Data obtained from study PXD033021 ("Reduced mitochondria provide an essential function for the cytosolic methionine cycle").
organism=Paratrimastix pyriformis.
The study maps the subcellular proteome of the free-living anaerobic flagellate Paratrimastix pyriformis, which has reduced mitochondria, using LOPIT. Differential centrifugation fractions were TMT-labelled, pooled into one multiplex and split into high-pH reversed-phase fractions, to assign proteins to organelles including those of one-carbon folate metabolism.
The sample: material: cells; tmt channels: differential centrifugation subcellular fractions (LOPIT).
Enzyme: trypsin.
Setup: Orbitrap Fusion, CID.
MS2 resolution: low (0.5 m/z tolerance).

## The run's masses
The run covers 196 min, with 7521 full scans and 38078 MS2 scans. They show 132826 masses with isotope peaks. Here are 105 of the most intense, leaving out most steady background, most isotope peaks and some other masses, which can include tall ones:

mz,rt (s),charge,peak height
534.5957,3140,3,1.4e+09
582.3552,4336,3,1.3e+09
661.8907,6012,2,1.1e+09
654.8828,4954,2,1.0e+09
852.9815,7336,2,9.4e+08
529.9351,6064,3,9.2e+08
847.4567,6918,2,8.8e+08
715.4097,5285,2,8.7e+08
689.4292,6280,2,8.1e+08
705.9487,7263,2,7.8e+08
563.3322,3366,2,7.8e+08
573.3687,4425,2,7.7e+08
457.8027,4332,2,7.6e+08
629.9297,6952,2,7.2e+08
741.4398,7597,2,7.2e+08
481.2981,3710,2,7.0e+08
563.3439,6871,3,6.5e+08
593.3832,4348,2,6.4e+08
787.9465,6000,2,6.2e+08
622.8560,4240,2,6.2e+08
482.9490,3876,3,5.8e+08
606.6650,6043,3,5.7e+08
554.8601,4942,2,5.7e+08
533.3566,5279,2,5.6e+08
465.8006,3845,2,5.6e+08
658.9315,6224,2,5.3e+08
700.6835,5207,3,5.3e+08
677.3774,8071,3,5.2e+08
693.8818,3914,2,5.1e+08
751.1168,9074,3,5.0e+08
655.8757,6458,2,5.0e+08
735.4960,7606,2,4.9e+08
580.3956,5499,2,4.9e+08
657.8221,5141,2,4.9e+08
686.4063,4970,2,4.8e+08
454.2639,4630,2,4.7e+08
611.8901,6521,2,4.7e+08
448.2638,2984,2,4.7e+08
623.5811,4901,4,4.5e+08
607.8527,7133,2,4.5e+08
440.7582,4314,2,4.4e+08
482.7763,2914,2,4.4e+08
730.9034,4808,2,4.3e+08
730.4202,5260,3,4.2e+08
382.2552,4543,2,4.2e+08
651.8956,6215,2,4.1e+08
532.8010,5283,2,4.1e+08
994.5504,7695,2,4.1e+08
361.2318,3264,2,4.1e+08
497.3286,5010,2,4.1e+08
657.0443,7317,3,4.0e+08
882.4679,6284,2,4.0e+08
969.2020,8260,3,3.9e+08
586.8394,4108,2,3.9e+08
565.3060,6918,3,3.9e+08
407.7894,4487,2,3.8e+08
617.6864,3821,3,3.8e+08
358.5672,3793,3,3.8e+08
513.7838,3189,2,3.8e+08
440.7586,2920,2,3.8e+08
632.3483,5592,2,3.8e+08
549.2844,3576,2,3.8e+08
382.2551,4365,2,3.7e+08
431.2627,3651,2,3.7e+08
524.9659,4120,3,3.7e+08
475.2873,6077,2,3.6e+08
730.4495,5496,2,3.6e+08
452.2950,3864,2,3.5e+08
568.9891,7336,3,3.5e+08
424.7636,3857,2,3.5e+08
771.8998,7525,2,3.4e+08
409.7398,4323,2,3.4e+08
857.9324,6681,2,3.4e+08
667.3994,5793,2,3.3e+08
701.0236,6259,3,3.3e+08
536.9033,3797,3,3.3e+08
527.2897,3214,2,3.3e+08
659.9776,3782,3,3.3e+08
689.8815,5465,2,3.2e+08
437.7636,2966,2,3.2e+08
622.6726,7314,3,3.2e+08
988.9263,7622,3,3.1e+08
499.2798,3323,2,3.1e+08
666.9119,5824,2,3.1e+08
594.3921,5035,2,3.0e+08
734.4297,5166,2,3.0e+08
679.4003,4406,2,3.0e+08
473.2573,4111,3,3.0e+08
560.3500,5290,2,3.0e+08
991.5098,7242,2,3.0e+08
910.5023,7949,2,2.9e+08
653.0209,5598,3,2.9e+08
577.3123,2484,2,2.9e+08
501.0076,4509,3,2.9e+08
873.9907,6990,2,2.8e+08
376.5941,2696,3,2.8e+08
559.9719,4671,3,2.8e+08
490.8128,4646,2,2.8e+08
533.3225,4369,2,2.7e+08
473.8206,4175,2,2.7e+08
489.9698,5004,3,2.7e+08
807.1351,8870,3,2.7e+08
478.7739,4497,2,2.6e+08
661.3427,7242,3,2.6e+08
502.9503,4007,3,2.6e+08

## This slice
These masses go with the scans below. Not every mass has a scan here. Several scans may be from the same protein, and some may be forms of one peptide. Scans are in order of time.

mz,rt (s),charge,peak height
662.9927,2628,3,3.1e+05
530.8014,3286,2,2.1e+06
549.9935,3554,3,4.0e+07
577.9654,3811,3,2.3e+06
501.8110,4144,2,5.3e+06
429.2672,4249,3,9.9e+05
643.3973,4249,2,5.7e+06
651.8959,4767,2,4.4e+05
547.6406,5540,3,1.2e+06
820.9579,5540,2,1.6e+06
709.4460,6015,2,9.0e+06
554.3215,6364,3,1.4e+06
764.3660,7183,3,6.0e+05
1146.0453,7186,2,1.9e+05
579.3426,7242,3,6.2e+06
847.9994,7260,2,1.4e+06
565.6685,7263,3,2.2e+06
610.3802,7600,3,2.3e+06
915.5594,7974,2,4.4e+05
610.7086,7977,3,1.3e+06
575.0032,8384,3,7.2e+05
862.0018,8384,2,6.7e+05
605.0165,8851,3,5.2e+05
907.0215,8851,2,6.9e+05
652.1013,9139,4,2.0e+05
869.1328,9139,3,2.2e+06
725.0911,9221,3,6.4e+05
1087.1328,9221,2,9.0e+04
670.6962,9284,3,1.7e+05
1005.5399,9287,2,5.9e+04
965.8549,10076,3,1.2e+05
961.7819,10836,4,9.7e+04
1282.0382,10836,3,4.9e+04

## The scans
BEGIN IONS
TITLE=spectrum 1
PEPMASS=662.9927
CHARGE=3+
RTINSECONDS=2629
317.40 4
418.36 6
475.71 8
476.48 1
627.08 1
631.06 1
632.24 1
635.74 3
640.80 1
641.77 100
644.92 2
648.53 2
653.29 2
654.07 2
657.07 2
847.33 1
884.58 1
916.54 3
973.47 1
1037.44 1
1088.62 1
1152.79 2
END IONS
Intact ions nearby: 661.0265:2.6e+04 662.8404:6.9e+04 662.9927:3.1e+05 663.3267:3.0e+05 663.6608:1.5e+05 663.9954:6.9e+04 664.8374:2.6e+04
Fragment matches:
317.40: y3^2
418.36: y5^2
475.71: y6^2
657.07: precursor-H2O^3
1037.44: b8
Likeliest peptide: [TMT6plex]-AC[Carbamidomethyl]GM[Oxidation]TVGDDSDTK[TMT6plex]R
Confidence in the match: toss-up, 60%
Close rivals: other (toss-up, 40%)

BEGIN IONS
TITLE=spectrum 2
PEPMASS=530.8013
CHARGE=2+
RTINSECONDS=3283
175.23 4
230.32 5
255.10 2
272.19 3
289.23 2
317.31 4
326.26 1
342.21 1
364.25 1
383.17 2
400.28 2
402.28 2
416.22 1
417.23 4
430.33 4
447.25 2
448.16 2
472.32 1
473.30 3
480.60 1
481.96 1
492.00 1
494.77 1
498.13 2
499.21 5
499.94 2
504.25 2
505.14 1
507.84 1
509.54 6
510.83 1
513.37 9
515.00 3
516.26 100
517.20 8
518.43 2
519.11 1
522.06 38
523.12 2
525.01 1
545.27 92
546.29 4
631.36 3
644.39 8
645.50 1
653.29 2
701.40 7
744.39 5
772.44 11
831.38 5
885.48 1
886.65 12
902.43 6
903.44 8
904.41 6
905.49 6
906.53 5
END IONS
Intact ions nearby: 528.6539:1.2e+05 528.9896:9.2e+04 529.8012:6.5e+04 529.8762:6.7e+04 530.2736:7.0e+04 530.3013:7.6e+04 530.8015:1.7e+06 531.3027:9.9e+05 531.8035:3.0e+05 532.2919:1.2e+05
Fragment matches:
175.23: y1
272.19: y2-NH3
317.31: b1
417.23: y4
430.33: b2
499.21: y5-NH3
516.26: y5
517.20: y5+i
522.06: precursor-H2O^2
545.27: b3
546.29: b3+i
631.36: y6
644.39: b4
645.50: b4+i
701.40: b5
744.39: y7
772.44: b6
886.65: b7
Likeliest peptide: [TMT6plex]-SLDVGANR
Confidence in the match: near certain, 99%
Close rivals: none found

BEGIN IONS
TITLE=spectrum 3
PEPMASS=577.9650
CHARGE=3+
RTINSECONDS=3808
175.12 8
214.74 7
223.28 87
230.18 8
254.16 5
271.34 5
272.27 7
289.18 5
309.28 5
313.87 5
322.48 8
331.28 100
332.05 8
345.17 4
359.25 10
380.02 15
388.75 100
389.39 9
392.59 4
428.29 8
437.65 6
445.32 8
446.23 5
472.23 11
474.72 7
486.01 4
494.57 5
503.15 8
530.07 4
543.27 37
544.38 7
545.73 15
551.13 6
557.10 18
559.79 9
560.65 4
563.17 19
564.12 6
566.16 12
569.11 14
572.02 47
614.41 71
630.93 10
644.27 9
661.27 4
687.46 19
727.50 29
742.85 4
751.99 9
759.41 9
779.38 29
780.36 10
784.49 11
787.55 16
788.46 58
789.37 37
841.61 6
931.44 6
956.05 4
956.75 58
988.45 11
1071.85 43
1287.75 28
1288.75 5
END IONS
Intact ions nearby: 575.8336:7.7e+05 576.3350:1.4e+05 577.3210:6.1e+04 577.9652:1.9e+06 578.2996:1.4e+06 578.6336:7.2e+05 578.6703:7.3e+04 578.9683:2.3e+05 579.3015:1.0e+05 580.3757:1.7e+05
Fragment matches:
175.12: y1
223.28: y3^2
331.28: y2 or a1
359.25: b1
388.75: y6^2
428.29: y3-NH3
445.32: y3
472.23: b2
474.72: y8^2
503.15: y9^2
543.27: b3
544.38: b3+i
559.79: y10^2
572.02: precursor-H2O^3
614.41: b4
630.93: y12^2
644.27: b11^2 or y5-NH3
661.27: y5
687.46: y13^2
727.50: b5
759.41: y6-NH3
779.38: b13^2
784.49: b6
841.61: b7
931.44: y8-NH3
956.75: b8
988.45: y9-NH3
1287.75: b11
1288.75: b11+i
Likeliest peptide: [TMT6plex]-ELAALGGDDTDNRR
Confidence in the match: near certain, 99%
Close rivals: none found

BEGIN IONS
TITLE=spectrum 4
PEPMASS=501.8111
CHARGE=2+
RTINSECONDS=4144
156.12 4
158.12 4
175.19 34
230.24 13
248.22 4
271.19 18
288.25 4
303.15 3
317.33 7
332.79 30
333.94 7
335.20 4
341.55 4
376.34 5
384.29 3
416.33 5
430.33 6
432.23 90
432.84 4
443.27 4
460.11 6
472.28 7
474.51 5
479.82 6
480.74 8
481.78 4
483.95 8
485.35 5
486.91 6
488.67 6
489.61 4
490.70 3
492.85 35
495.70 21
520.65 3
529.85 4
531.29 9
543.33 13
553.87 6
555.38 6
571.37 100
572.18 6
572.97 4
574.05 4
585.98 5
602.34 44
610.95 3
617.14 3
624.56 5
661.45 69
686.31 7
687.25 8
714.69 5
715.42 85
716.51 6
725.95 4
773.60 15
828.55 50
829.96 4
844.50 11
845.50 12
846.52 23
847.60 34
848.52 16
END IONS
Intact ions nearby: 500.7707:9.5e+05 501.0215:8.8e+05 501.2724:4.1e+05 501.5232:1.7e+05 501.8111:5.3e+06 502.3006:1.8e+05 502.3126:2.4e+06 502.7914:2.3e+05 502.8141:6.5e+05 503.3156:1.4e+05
Fragment matches:
158.12: y1-NH3
175.19: y1
271.19: y2-NH3
288.25: y2
317.33: b1
384.29: y3-NH3
432.23: b2
472.28: y4
492.85: precursor-H2O^2
531.29: b3
571.37: y5
572.18: y5+i
602.34: b4
715.42: b5
716.51: b5+i
828.55: b6
Likeliest peptide: [TMT6plex]-SDVAIIR
Confidence in the match: very likely, 90%
Close rivals: none found

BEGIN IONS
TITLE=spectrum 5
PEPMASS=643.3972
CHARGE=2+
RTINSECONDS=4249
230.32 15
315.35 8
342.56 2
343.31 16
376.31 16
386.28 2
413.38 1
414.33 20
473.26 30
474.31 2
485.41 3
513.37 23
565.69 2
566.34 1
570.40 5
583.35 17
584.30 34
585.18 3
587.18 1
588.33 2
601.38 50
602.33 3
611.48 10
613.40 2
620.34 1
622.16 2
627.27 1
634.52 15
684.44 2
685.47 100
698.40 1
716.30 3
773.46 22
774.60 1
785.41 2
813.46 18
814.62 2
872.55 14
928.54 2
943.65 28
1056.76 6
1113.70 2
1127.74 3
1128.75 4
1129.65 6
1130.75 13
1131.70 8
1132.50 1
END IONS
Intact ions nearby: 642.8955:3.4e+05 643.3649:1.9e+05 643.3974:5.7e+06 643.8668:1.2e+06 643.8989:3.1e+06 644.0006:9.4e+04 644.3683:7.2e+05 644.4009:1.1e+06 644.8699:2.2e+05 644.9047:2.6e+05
Fragment matches:
315.35: a1
343.31: b1
376.31: y1
386.28: a2
414.33: b2
473.26: y2
474.31: y2+i
485.41: a3
513.37: b3
570.40: b4
583.35: y3-H2O
584.30: y3-NH3
585.18: y3-NH3+i
601.38: y3
602.33: y3+i
634.52: precursor-H2O^2
685.47: b5
698.40: y4-H2O
716.30: y4
773.46: y5
774.60: y5+i
785.41: a6
813.46: b6
814.62: b6+i
872.55: y6
943.65: y7
Likeliest peptide: [TMT6plex]-IAVGDQPK[TMT6plex]
Confidence in the match: near certain, 99%
Close rivals: none found

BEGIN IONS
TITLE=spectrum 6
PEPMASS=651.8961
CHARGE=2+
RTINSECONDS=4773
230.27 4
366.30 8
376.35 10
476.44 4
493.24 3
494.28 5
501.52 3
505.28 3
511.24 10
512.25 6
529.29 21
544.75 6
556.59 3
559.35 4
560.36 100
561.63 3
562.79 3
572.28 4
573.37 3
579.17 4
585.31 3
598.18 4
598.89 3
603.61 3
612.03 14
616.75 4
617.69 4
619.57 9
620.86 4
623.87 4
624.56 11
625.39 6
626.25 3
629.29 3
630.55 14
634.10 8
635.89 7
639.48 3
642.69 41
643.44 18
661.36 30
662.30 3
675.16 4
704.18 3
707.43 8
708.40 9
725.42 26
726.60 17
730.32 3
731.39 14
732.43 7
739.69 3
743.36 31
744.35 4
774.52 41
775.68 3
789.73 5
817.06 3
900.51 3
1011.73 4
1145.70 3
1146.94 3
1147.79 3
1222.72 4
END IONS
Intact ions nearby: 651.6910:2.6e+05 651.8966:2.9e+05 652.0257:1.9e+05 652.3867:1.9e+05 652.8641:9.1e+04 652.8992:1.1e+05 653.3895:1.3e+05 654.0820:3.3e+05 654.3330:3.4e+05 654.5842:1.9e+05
Fragment matches:
376.35: y1
494.28: y7^2
511.24: b5-H2O
529.29: b5
560.36: y3
642.69: precursor-H2O^2
661.36: y4
662.30: y4+i
725.42: b7-H2O
743.36: b7
744.35: b7+i
774.52: y5
775.68: y5+i
Likeliest peptide: TITNVLTPSK[TMT6plex]
Confidence in the match: near certain, 99%
Close rivals: none found

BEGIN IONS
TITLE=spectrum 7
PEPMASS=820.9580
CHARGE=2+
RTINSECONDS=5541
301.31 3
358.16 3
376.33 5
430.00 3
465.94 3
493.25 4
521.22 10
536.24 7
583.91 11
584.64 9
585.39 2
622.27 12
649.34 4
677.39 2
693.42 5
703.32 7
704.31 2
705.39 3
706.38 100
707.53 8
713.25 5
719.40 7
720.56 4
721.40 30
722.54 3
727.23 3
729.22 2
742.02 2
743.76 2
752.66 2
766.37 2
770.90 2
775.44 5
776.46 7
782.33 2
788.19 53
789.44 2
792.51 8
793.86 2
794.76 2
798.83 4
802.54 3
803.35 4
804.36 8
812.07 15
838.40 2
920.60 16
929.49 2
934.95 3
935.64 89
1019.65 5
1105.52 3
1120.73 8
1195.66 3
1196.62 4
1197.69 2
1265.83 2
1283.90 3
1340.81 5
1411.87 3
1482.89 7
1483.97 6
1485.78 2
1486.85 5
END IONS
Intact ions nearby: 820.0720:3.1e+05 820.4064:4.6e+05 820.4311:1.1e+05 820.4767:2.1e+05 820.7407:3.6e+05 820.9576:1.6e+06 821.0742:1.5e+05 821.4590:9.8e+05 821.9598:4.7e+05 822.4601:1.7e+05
Fragment matches:
301.31: b1
376.33: y1
493.25: a3
521.22: b3
536.24: y2
622.27: b4
649.34: y3
693.42: a5
703.32: b5-H2O
704.31: b5-H2O+i
706.38: y4
707.53: y4+i
721.40: b5
722.54: b5+i
792.51: a6
802.54: b6-H2O
804.36: y5-NH3
812.07: precursor-H2O^2
920.60: y6
935.64: b7
1019.65: y7
1105.52: b9
1120.73: y8
1283.90: y9
1340.81: y10
Likeliest peptide: [TMT6plex]-AGYTVVN[Deamidated]GLC[Carbamidomethyl]K[TMT6plex]
Confidence in the match: near certain, 99%
Close rivals: none found

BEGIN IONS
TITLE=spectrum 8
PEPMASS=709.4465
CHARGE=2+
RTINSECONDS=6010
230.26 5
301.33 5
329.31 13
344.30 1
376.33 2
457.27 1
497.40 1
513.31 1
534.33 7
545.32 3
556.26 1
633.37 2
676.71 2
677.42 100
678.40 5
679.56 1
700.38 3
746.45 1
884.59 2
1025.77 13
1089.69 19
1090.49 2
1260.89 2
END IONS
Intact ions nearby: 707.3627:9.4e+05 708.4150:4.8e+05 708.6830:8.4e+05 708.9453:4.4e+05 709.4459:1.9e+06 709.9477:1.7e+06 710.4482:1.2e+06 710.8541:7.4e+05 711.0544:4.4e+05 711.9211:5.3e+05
Fragment matches:
301.33: a1
329.31: b1
376.33: y1
497.40: a3
534.33: y3
545.32: y8^2
633.37: y4
700.38: precursor-H2O^2
884.59: b6
1089.69: y8
Likeliest peptide: [TMT6plex]-VPVM[Oxidation]LVGTK[TMT6plex]
Confidence in the match: near certain, 99%
Close rivals: none found

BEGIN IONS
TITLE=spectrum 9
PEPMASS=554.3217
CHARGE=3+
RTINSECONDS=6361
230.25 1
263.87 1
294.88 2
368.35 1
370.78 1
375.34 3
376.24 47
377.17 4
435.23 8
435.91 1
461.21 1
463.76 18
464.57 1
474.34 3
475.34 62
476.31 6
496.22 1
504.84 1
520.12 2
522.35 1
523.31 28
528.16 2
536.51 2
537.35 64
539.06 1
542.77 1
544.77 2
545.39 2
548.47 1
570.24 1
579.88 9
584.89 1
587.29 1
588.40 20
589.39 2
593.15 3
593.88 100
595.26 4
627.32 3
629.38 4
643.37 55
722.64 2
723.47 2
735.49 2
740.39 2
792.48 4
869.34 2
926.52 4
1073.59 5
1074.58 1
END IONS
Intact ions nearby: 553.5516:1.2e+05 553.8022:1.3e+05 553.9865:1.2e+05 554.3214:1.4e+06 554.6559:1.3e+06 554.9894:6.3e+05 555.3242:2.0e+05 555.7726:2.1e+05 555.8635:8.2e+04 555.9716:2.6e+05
Fragment matches:
376.24: y1
377.17: y1+i
435.23: b5^2
463.76: b6^2
475.34: y2
476.31: y2+i
528.16: b7-H2O^2
537.35: b7^2
588.40: y3
589.39: y3+i
593.88: b8^2
627.32: b3
643.37: b9^2
735.49: y4
740.39: b4
792.48: y5
869.34: b5
926.52: b6
1073.59: b7
1074.58: b7+i
Likeliest peptide: [TMT6plex]-HEMLEGFLVK[TMT6plex]
Confidence in the match: near certain, 99%
Close rivals: none found

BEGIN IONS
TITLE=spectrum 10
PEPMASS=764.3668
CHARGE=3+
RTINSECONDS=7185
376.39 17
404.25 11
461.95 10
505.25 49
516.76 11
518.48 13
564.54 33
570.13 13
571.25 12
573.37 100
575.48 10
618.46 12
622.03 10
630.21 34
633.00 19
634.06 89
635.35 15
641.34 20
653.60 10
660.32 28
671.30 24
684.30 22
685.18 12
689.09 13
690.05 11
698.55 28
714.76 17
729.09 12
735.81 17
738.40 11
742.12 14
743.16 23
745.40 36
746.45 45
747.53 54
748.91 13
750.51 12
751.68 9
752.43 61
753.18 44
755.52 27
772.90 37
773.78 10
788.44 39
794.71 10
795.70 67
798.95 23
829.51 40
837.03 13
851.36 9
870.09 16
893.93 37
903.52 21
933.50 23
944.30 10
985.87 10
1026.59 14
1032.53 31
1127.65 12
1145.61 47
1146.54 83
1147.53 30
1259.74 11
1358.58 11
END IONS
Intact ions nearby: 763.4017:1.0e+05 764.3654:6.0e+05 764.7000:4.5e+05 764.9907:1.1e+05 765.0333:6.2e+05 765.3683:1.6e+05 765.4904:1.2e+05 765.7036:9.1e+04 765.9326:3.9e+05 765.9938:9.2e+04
Fragment matches:
404.25: y3
505.25: y4
573.37: y9^2
630.21: y10^2
660.32: b4
747.53: y6
752.43: y12^2
772.90: b11^2
788.44: b5
829.51: b12^2
893.93: b13^2
903.52: b6
933.50: y7
1032.53: b7
1145.61: y9
1146.54: b8
1147.53: b8+i
1259.74: y10
1358.58: b10
Likeliest peptide: [TMT6plex]-LDMAQDENPDWLETTQR
Confidence in the match: near certain, 99%
Close rivals: none found

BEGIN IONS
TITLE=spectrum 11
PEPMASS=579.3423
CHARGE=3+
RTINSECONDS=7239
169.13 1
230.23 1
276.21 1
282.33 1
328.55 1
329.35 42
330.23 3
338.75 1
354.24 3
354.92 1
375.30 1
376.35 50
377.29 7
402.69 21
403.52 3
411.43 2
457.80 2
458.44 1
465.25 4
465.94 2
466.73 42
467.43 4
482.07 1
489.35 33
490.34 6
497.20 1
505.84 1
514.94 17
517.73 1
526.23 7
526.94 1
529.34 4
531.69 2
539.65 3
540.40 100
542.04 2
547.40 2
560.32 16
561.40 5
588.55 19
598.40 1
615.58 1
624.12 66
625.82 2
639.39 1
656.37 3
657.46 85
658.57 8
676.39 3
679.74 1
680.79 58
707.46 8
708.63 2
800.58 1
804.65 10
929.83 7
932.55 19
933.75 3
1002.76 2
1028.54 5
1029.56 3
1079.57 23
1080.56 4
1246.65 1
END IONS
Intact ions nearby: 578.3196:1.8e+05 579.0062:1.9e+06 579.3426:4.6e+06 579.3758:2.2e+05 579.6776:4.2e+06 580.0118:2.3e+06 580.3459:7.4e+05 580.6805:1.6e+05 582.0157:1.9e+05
Fragment matches:
329.35: b1
376.35: y1
377.29: y1+i
402.69: y5^2 or b5^2
466.73: b6^2 or y6^2
489.35: y2
490.34: y2+i
529.34: b3
540.40: b7^2
560.32: y3
561.40: y3+i
588.55: b8^2
624.12: b9^2
657.46: y4
658.57: y4+i
676.39: b4
680.79: b10^2
804.65: y5 or b5
932.55: b6 or y6
1079.57: b7
1080.56: b7+i
Likeliest peptide: [TMT6plex]-VAEFQQFPALK[TMT6plex]
Confidence in the match: near certain, 99%
Close rivals: none found

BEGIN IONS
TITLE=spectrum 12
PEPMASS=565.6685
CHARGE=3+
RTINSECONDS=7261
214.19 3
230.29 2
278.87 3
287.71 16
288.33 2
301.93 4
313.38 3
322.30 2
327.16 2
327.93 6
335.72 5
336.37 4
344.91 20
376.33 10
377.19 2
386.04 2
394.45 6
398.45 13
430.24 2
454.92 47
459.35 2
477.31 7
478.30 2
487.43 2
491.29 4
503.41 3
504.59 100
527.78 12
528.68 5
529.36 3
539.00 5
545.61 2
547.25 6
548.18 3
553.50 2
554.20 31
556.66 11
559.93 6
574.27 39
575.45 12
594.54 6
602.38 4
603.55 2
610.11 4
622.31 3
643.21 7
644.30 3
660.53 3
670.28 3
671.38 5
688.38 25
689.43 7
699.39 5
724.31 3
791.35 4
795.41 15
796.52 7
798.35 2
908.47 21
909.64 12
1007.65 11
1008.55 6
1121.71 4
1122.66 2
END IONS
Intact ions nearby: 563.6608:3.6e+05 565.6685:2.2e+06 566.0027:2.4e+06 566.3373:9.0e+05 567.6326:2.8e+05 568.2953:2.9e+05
Fragment matches:
287.71: y3^2
344.91: y4^2
376.33: y1
377.19: y1+i
394.45: y5^2
398.45: b5^2
430.24: b2
454.92: b6^2
477.31: y2
478.30: y2+i
504.59: b7^2
574.27: y3
575.45: y3+i
660.53: b10^2
671.38: y4-NH3
688.38: y4
689.43: y4+i
724.31: b4
795.41: b5
796.52: b5+i
908.47: b6
909.64: b6+i
1007.65: b7
1008.55: b7+i
1121.71: b8
1122.66: b8+i
Likeliest peptide: [TMT6plex]-SIMYALVNPTK[TMT6plex]
Confidence in the match: near certain, 99%
Close rivals: none found

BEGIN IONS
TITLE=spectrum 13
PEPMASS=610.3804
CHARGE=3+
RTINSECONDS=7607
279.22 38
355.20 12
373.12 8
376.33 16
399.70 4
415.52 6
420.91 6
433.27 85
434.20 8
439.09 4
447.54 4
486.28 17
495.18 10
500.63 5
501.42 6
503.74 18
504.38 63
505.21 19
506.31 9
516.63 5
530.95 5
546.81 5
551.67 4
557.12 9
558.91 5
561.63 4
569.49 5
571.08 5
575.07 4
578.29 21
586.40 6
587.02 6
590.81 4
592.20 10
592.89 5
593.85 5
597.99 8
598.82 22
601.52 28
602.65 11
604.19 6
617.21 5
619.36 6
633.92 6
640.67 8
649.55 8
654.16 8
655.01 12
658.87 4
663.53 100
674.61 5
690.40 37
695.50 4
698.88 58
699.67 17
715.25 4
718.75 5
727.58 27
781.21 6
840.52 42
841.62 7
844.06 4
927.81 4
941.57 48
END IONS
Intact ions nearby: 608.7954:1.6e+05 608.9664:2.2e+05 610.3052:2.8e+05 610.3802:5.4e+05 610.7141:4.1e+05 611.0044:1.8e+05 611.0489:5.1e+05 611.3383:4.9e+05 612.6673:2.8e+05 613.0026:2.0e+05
Fragment matches:
376.33: y1
433.27: y2
434.20: y2+i
486.28: y3-H2O or y8-H2O^2
495.18: y8^2
501.42: b3
504.38: y3
505.21: y3+i
578.29: b9^2
597.99: b10-H2O^2
663.53: b11^2
674.61: y5
698.88: b12^2
727.58: b5 or b13^2
840.52: b6
841.62: b6+i
Likeliest peptide: [TMT6plex]-VTALLLSNNGLAGK[TMT6plex]
Confidence in the match: near certain, 98%
Close rivals: none found

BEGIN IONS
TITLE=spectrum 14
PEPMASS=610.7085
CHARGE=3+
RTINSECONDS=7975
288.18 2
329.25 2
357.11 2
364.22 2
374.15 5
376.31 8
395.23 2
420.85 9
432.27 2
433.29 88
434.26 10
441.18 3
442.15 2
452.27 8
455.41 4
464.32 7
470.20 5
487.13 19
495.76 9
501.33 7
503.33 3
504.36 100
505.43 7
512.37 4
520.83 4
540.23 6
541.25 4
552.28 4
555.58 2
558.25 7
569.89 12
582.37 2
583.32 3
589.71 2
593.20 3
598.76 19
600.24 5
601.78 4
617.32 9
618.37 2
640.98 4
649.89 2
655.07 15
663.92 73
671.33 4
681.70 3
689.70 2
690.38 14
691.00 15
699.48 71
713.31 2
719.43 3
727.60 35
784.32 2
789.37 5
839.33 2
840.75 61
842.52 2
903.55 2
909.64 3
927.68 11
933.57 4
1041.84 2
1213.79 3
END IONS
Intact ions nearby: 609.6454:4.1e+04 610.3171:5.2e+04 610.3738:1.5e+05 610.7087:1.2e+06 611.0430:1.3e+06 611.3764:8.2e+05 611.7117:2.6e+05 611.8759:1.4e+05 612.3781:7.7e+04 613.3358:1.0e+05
Relative to scan 13, the neutral mass is about 0.98 Da heavier. The peaks in common include that scan's b3, b6, b11^2, y1, y2 and y3.
Fragment matches:
329.25: b1
376.31: y1
420.85: b6^2
433.29: y2
434.26: y2+i
452.27: y7^2
464.32: b7^2
487.13: y8-H2O^2 or y8-NH3^2
495.76: y8^2
501.33: b3
504.36: y3
505.43: y3+i
512.37: b8-H2O^2
552.28: y9^2
569.89: b9-H2O^2
598.76: b10-H2O^2 or b10-NH3^2
617.32: y4
618.37: y4+i
655.07: b11-H2O^2
663.92: b11^2
690.38: b12-H2O^2
699.48: b12^2
727.60: b5
840.75: b6
903.55: y7
909.64: b7-H2O
927.68: b7
1213.79: b10
Likeliest peptide: [TMT6plex]-VTALLLSNN[Deamidated]GLAGK[TMT6plex]
Confidence in the match: very likely, 95%
Close rivals: none found

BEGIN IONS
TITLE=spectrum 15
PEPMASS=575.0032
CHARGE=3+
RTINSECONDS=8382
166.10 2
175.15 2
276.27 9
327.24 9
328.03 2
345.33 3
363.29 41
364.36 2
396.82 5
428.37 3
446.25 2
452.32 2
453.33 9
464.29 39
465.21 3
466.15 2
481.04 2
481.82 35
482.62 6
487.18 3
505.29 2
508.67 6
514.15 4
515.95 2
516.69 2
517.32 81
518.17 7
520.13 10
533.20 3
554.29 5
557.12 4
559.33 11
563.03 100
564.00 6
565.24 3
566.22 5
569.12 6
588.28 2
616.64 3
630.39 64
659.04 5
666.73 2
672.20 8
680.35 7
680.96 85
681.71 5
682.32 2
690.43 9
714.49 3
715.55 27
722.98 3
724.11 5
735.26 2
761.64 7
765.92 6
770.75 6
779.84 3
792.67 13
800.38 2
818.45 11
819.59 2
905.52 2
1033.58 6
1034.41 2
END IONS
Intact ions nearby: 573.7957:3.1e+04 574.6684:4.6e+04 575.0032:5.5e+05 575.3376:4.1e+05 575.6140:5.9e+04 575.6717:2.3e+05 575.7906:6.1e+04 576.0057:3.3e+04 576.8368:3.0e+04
Fragment matches:
175.15: y1
276.27: y2
345.33: y3-H2O
363.29: y3
364.36: y3+i
446.25: y4-H2O
453.33: b7^2
464.29: y4
465.21: y4+i
481.82: b8^2
517.32: b9^2
559.33: y5-H2O or y11-H2O^2
588.28: b4
630.39: b11^2
680.96: b12^2
690.43: y6
715.55: b13-H2O^2
761.64: y7
792.67: b6
818.45: y8
819.59: y8+i
905.52: b7
1033.58: b9
1034.41: b9+i
Likeliest peptide: [TMT6plex]-SVATFGLGALLTSTR
Confidence in the match: near certain, 99%
Close rivals: none found

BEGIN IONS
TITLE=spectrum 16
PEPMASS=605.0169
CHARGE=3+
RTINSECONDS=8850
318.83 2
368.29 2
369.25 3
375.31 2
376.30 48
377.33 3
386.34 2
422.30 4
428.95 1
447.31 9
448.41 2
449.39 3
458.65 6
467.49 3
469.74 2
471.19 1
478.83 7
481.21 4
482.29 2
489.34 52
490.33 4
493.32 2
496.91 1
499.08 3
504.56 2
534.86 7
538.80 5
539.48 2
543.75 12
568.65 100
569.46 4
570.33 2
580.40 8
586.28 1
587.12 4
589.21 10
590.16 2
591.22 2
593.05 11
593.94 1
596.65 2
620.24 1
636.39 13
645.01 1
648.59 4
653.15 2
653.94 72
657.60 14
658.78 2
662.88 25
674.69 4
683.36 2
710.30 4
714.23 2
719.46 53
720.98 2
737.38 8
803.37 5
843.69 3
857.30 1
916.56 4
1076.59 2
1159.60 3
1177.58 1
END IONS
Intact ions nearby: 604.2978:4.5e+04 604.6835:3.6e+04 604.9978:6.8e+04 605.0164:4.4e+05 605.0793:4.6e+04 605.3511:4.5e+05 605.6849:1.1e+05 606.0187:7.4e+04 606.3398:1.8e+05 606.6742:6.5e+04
Fragment matches:
369.25: y4^2
376.30: y1
377.33: y1+i
449.39: y5^2
489.34: y2
490.33: b2
538.80: b7^2
580.40: b8-H2O^2
589.21: b8^2
591.22: b3
636.39: y3
653.94: b9-H2O^2
719.46: b10^2
737.38: y4
803.37: b5
916.56: b6
1076.59: b7
1159.60: b8-H2O
1177.58: b8
Likeliest peptide: [TMT6plex]-IFTPDLC[Carbamidomethyl]TFIK[TMT6plex]
Confidence in the match: near certain, 99%
Close rivals: none found

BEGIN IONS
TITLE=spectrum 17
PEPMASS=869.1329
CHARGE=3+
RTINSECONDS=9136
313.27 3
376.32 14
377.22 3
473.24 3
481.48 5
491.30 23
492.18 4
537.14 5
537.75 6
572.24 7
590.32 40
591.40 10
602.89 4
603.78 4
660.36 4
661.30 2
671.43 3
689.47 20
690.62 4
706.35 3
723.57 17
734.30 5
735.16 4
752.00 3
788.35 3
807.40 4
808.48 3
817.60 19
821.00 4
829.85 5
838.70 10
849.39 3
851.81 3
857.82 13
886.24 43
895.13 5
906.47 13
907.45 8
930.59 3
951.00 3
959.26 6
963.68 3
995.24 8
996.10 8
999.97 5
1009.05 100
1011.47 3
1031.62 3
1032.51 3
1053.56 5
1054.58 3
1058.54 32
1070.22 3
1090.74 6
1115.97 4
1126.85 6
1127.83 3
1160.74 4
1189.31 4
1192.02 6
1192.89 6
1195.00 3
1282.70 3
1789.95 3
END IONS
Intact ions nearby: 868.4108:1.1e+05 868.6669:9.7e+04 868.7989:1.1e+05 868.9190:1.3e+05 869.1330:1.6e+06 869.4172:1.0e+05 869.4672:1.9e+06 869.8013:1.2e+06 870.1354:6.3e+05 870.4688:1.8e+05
Fragment matches:
376.32: y1
377.22: y1+i
473.24: y2-H2O
491.30: y2
492.18: y2+i
590.32: y3
591.40: y3+i
671.43: y4-H2O
689.47: y4
690.62: y4+i
706.35: b4
723.57: b10^2
807.40: b5
817.60: y5
838.70: b12^2
886.24: b13-H2O^2
895.13: b13^2
906.47: b6
907.45: b6+i
930.59: y6
1031.62: y7
1053.56: b7
1054.58: b7+i
1058.54: b16^2
1160.74: y8
1282.70: b9
Likeliest peptide: [TMT6plex]-EYLATVFDNYETLQVVDK[TMT6plex]
Confidence in the match: near certain, 99%
Close rivals: none found

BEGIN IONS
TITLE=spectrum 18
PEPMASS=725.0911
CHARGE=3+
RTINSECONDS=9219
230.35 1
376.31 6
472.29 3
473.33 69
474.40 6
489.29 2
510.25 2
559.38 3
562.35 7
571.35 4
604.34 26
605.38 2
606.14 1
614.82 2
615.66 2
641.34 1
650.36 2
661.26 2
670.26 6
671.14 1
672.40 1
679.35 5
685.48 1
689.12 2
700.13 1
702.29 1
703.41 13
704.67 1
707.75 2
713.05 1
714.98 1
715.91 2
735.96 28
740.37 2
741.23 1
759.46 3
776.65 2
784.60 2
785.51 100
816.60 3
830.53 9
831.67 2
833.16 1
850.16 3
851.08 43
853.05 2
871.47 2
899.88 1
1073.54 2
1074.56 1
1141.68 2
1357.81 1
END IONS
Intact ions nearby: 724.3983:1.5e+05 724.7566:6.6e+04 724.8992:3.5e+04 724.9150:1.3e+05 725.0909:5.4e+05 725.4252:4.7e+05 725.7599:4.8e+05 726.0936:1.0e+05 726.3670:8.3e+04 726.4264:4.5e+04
Fragment matches:
376.31: y1
473.33: y2
474.40: y2+i
559.38: b3
562.35: b9-H2O^2
571.35: b9^2
604.34: y3
605.38: y3+i
679.35: b11^2
703.41: y4
735.96: b12^2
759.46: b5
776.65: b13-H2O^2
785.51: b13^2
816.60: y5
830.53: b6
831.67: b6+i
851.08: b14^2
1141.68: b9
Likeliest peptide: [TMT6plex]-LTDLSAPTLSELVMPK[TMT6plex]
Confidence in the match: near certain, 99%
Close rivals: none found

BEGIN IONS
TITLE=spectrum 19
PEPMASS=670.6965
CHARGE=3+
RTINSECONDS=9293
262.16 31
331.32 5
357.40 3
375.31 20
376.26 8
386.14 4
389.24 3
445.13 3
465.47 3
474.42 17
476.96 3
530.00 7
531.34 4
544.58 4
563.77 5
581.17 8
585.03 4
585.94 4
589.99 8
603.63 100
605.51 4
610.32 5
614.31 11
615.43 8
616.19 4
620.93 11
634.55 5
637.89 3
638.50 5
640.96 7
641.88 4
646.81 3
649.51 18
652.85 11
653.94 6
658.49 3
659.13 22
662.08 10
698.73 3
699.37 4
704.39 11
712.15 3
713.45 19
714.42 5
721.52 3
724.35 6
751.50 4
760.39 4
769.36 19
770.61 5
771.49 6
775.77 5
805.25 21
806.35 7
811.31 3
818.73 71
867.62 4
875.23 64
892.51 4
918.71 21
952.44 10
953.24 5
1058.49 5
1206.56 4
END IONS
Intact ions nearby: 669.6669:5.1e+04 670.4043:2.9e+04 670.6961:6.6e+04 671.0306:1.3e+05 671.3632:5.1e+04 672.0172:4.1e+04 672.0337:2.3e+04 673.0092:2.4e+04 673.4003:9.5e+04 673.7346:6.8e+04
Fragment matches:
262.16: y2
331.32: b1
375.31: y3
474.42: y4
476.96: y8^2
530.00: b8^2
603.63: b9^2 or y5
614.31: b4
620.93: y10^2
649.51: y11^2
698.73: y12^2
704.39: b11^2
713.45: b5
714.42: b5+i
769.36: b12^2
805.25: y7
806.35: y7+i
818.73: b13^2
875.23: b14^2
918.71: b15^2
952.44: y8
1058.49: b8
Likeliest peptide: [TMT6plex]-TLGLVGC[Carbamidomethyl]QFMAEVLSR
Confidence in the match: near certain, 99%
Close rivals: none found

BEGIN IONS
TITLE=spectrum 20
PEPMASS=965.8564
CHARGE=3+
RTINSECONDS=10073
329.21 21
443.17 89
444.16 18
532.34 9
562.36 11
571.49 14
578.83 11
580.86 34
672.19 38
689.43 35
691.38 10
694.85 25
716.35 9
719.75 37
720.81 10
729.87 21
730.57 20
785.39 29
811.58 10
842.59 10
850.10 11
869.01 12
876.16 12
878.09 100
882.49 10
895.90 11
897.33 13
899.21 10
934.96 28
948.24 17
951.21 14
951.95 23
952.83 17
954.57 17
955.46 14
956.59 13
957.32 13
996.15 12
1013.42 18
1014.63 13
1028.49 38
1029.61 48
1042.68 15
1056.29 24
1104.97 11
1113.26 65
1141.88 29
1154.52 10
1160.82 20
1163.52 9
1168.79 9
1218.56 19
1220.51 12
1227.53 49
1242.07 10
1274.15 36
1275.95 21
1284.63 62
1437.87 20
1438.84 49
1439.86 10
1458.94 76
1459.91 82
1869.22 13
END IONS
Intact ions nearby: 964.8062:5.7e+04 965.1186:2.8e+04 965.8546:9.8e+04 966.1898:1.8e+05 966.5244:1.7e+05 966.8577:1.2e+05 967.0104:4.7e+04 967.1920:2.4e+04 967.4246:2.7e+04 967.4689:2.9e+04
Fragment matches:
329.21: y3 or b1
443.17: y4
444.16: y4+i
571.49: y5 or y10^2
580.86: b9^2
672.19: y6
689.43: b4
719.75: y13^2
729.87: b13^2
785.39: y7
842.59: b15^2
878.09: b16^2
882.49: b6-NH3
934.96: b17^2
1013.42: b8
1028.49: y9
1056.29: b19^2
1160.82: b9
1163.52: b21^2
1227.53: b22^2
1284.63: y25^2 or b23^2
1437.87: y13
1458.94: b13
1459.91: b13+i
Likeliest peptide: [TMT6plex]-VTMQPLGGFLGGAPQALGWITQNPGR
Confidence in the match: near certain, 99%
Close rivals: none found

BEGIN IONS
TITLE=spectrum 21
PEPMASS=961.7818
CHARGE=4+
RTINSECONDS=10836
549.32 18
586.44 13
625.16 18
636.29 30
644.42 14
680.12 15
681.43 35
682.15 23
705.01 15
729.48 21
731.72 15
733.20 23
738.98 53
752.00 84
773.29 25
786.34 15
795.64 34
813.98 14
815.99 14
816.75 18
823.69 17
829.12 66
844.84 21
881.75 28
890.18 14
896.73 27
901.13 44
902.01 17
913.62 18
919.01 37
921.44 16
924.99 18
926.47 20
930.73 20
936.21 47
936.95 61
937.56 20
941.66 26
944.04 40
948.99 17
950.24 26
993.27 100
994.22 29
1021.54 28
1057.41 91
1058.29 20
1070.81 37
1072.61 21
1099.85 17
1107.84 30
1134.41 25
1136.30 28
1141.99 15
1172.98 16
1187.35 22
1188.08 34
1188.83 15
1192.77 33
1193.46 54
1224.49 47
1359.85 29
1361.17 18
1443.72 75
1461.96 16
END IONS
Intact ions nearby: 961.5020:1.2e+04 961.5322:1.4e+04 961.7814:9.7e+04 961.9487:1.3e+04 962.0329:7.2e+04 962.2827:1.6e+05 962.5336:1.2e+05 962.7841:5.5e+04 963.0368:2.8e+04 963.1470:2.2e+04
Fragment matches:
549.32: y5
636.29: y6
644.42: b7^2
680.12: b8^2
729.48: b9^2
815.99: y16^2
844.84: b11^2
901.13: b12^2
930.73: y19^2
936.95: b13^2
941.66: y9-H2O
993.27: b14^2
1057.41: b16^2
1072.61: y10
1107.84: b17^2
1136.30: b18^2
1172.98: b6 or y32^3
1192.77: b19^2
1359.85: y13
1443.72: b24^2
Likeliest peptide: [TMT6plex]-VIEEDK[TMT6plex]DAVTELALGATGLTN[Deamidated]GDLPLLSGAFVR
Confidence in the match: very likely, 85%
Close rivals: other (long shot, 15%)

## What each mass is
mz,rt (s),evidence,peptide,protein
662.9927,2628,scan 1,[TMT6plex]-AC[Carbamidomethyl]GM[Oxidation]TVGDDSDTK[TMT6plex]R (uncertain),"dynamin GTPase (A0ABQ8UNK2), if the peptide is right"
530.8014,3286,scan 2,[TMT6plex]-SLDVGANR,DENN (AEX-3) domain (A0ABQ8UUY3)
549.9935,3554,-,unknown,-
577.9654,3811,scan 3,[TMT6plex]-ELAALGGDDTDNRR,dynamin GTPase (A0ABQ8UNK2)
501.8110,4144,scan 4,[TMT6plex]-SDVAIIR,dynamin GTPase (A0ABQ8UNK2)
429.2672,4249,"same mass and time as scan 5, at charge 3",[TMT6plex]-IAVGDQPK[TMT6plex],dynamin GTPase (A0ABQ8UNK2)
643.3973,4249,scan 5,[TMT6plex]-IAVGDQPK[TMT6plex],dynamin GTPase (A0ABQ8UNK2)
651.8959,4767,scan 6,TITNVLTPSK[TMT6plex],Rho-related protein rac1A (A0ABQ8UJ44)
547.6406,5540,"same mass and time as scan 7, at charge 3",[TMT6plex]-AGYTVVN[Deamidated]GLC[Carbamidomethyl]K[TMT6plex],Leucine Rich Repeat protein (A0ABQ8U987)
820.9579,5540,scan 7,[TMT6plex]-AGYTVVN[Deamidated]GLC[Carbamidomethyl]K[TMT6plex],Leucine Rich Repeat protein (A0ABQ8U987)
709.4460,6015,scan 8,[TMT6plex]-VPVM[Oxidation]LVGTK[TMT6plex],Rho-related protein rac1A (A0ABQ8UJ44)
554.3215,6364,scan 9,[TMT6plex]-HEMLEGFLVK[TMT6plex],dynamin GTPase (A0ABQ8UNK2)
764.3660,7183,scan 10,[TMT6plex]-LDMAQDENPDWLETTQR,Uncharacterized protein (A0ABQ8ULU6)
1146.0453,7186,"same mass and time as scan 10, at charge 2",[TMT6plex]-LDMAQDENPDWLETTQR,Uncharacterized protein (A0ABQ8ULU6)
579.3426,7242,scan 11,[TMT6plex]-VAEFQQFPALK[TMT6plex],dynamin GTPase (A0ABQ8UNK2)
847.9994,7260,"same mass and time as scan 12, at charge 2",[TMT6plex]-SIMYALVNPTK[TMT6plex],dynamin GTPase (A0ABQ8UNK2)
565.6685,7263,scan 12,[TMT6plex]-SIMYALVNPTK[TMT6plex],dynamin GTPase (A0ABQ8UNK2)
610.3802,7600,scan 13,[TMT6plex]-VTALLLSNNGLAGK[TMT6plex],Leucine Rich Repeat protein (A0ABQ8U987)
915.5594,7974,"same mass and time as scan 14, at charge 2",[TMT6plex]-VTALLLSNN[Deamidated]GLAGK[TMT6plex],Leucine Rich Repeat protein (A0ABQ8U987)
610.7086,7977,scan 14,[TMT6plex]-VTALLLSNN[Deamidated]GLAGK[TMT6plex],Leucine Rich Repeat protein (A0ABQ8U987)
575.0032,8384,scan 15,[TMT6plex]-SVATFGLGALLTSTR,DENN (AEX-3) domain (A0ABQ8UUY3)
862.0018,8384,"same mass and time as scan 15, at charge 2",[TMT6plex]-SVATFGLGALLTSTR,DENN (AEX-3) domain (A0ABQ8UUY3)
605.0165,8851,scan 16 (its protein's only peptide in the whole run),[TMT6plex]-IFTPDLC[Carbamidomethyl]TFIK[TMT6plex],UBX domain-containing protein (A0ABQ8UL06) (rests on one peptide)
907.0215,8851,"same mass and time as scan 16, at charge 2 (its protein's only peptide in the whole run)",[TMT6plex]-IFTPDLC[Carbamidomethyl]TFIK[TMT6plex],UBX domain-containing protein (A0ABQ8UL06) (rests on one peptide)
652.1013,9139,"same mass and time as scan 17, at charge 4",[TMT6plex]-EYLATVFDNYETLQVVDK[TMT6plex],Rho-related protein rac1A (A0ABQ8UJ44)
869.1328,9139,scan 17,[TMT6plex]-EYLATVFDNYETLQVVDK[TMT6plex],Rho-related protein rac1A (A0ABQ8UJ44)
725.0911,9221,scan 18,[TMT6plex]-LTDLSAPTLSELVMPK[TMT6plex],DENN (AEX-3) domain (A0ABQ8UUY3)
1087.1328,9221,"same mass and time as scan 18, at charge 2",[TMT6plex]-LTDLSAPTLSELVMPK[TMT6plex],DENN (AEX-3) domain (A0ABQ8UUY3)
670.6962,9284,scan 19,[TMT6plex]-TLGLVGC[Carbamidomethyl]QFMAEVLSR,Uncharacterized protein (A0ABQ8ULU6)
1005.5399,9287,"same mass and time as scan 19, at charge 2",[TMT6plex]-TLGLVGC[Carbamidomethyl]QFMAEVLSR,Uncharacterized protein (A0ABQ8ULU6)
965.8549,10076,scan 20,[TMT6plex]-VTMQPLGGFLGGAPQALGWITQNPGR,Uncharacterized protein (A0ABQ8ULU6)
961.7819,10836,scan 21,[TMT6plex]-VIEEDK[TMT6plex]DAVTELALGATGLTN[Deamidated]GDLPLLSGAFVR,DENN (AEX-3) domain (A0ABQ8UUY3)
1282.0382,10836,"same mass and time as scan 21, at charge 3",[TMT6plex]-VIEEDK[TMT6plex]DAVTELALGATGLTN[Deamidated]GDLPLLSGAFVR,DENN (AEX-3) domain (A0ABQ8UUY3)

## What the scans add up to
- Scans 2, 15, 18 and 21: 4 peptides of DENN (AEX-3) domain (PAPYR_1368, A0ABQ8UUY3). These scans cover residues 1543-1575, 1596-1603, 1919-1933 and 2008-2023 of its 2133 residues.
- Scans 3, 4, 5, 9, 11 and 12: 6 peptides of dynamin GTPase (PAPYR_3413, A0ABQ8UNK2). These scans cover residues 208-215, 373-386, 544-554, 605-614, 740-746 and 767-777 of its 834 residues. Scan 1 may belong here too.
- Scans 6, 8 and 17: 3 peptides of Rho-related protein rac1A (PAPYR_7226, A0ABQ8UJ44). These scans cover residues 39-56, 142-150 and 201-210 of its 222 residues.
- Scans 7, 13 and 14: 2 peptides of Leucine Rich Repeat protein (PAPYR_10877, A0ABQ8U987). These scans cover residues 66-79 and 260-270 of its 371 residues.
- Scans 10, 19 and 20: 3 peptides of Uncharacterized protein (PAPYR_3539, A0ABQ8ULU6). These scans cover residues 94-119, 459-475 and 635-650 of its 1072 residues.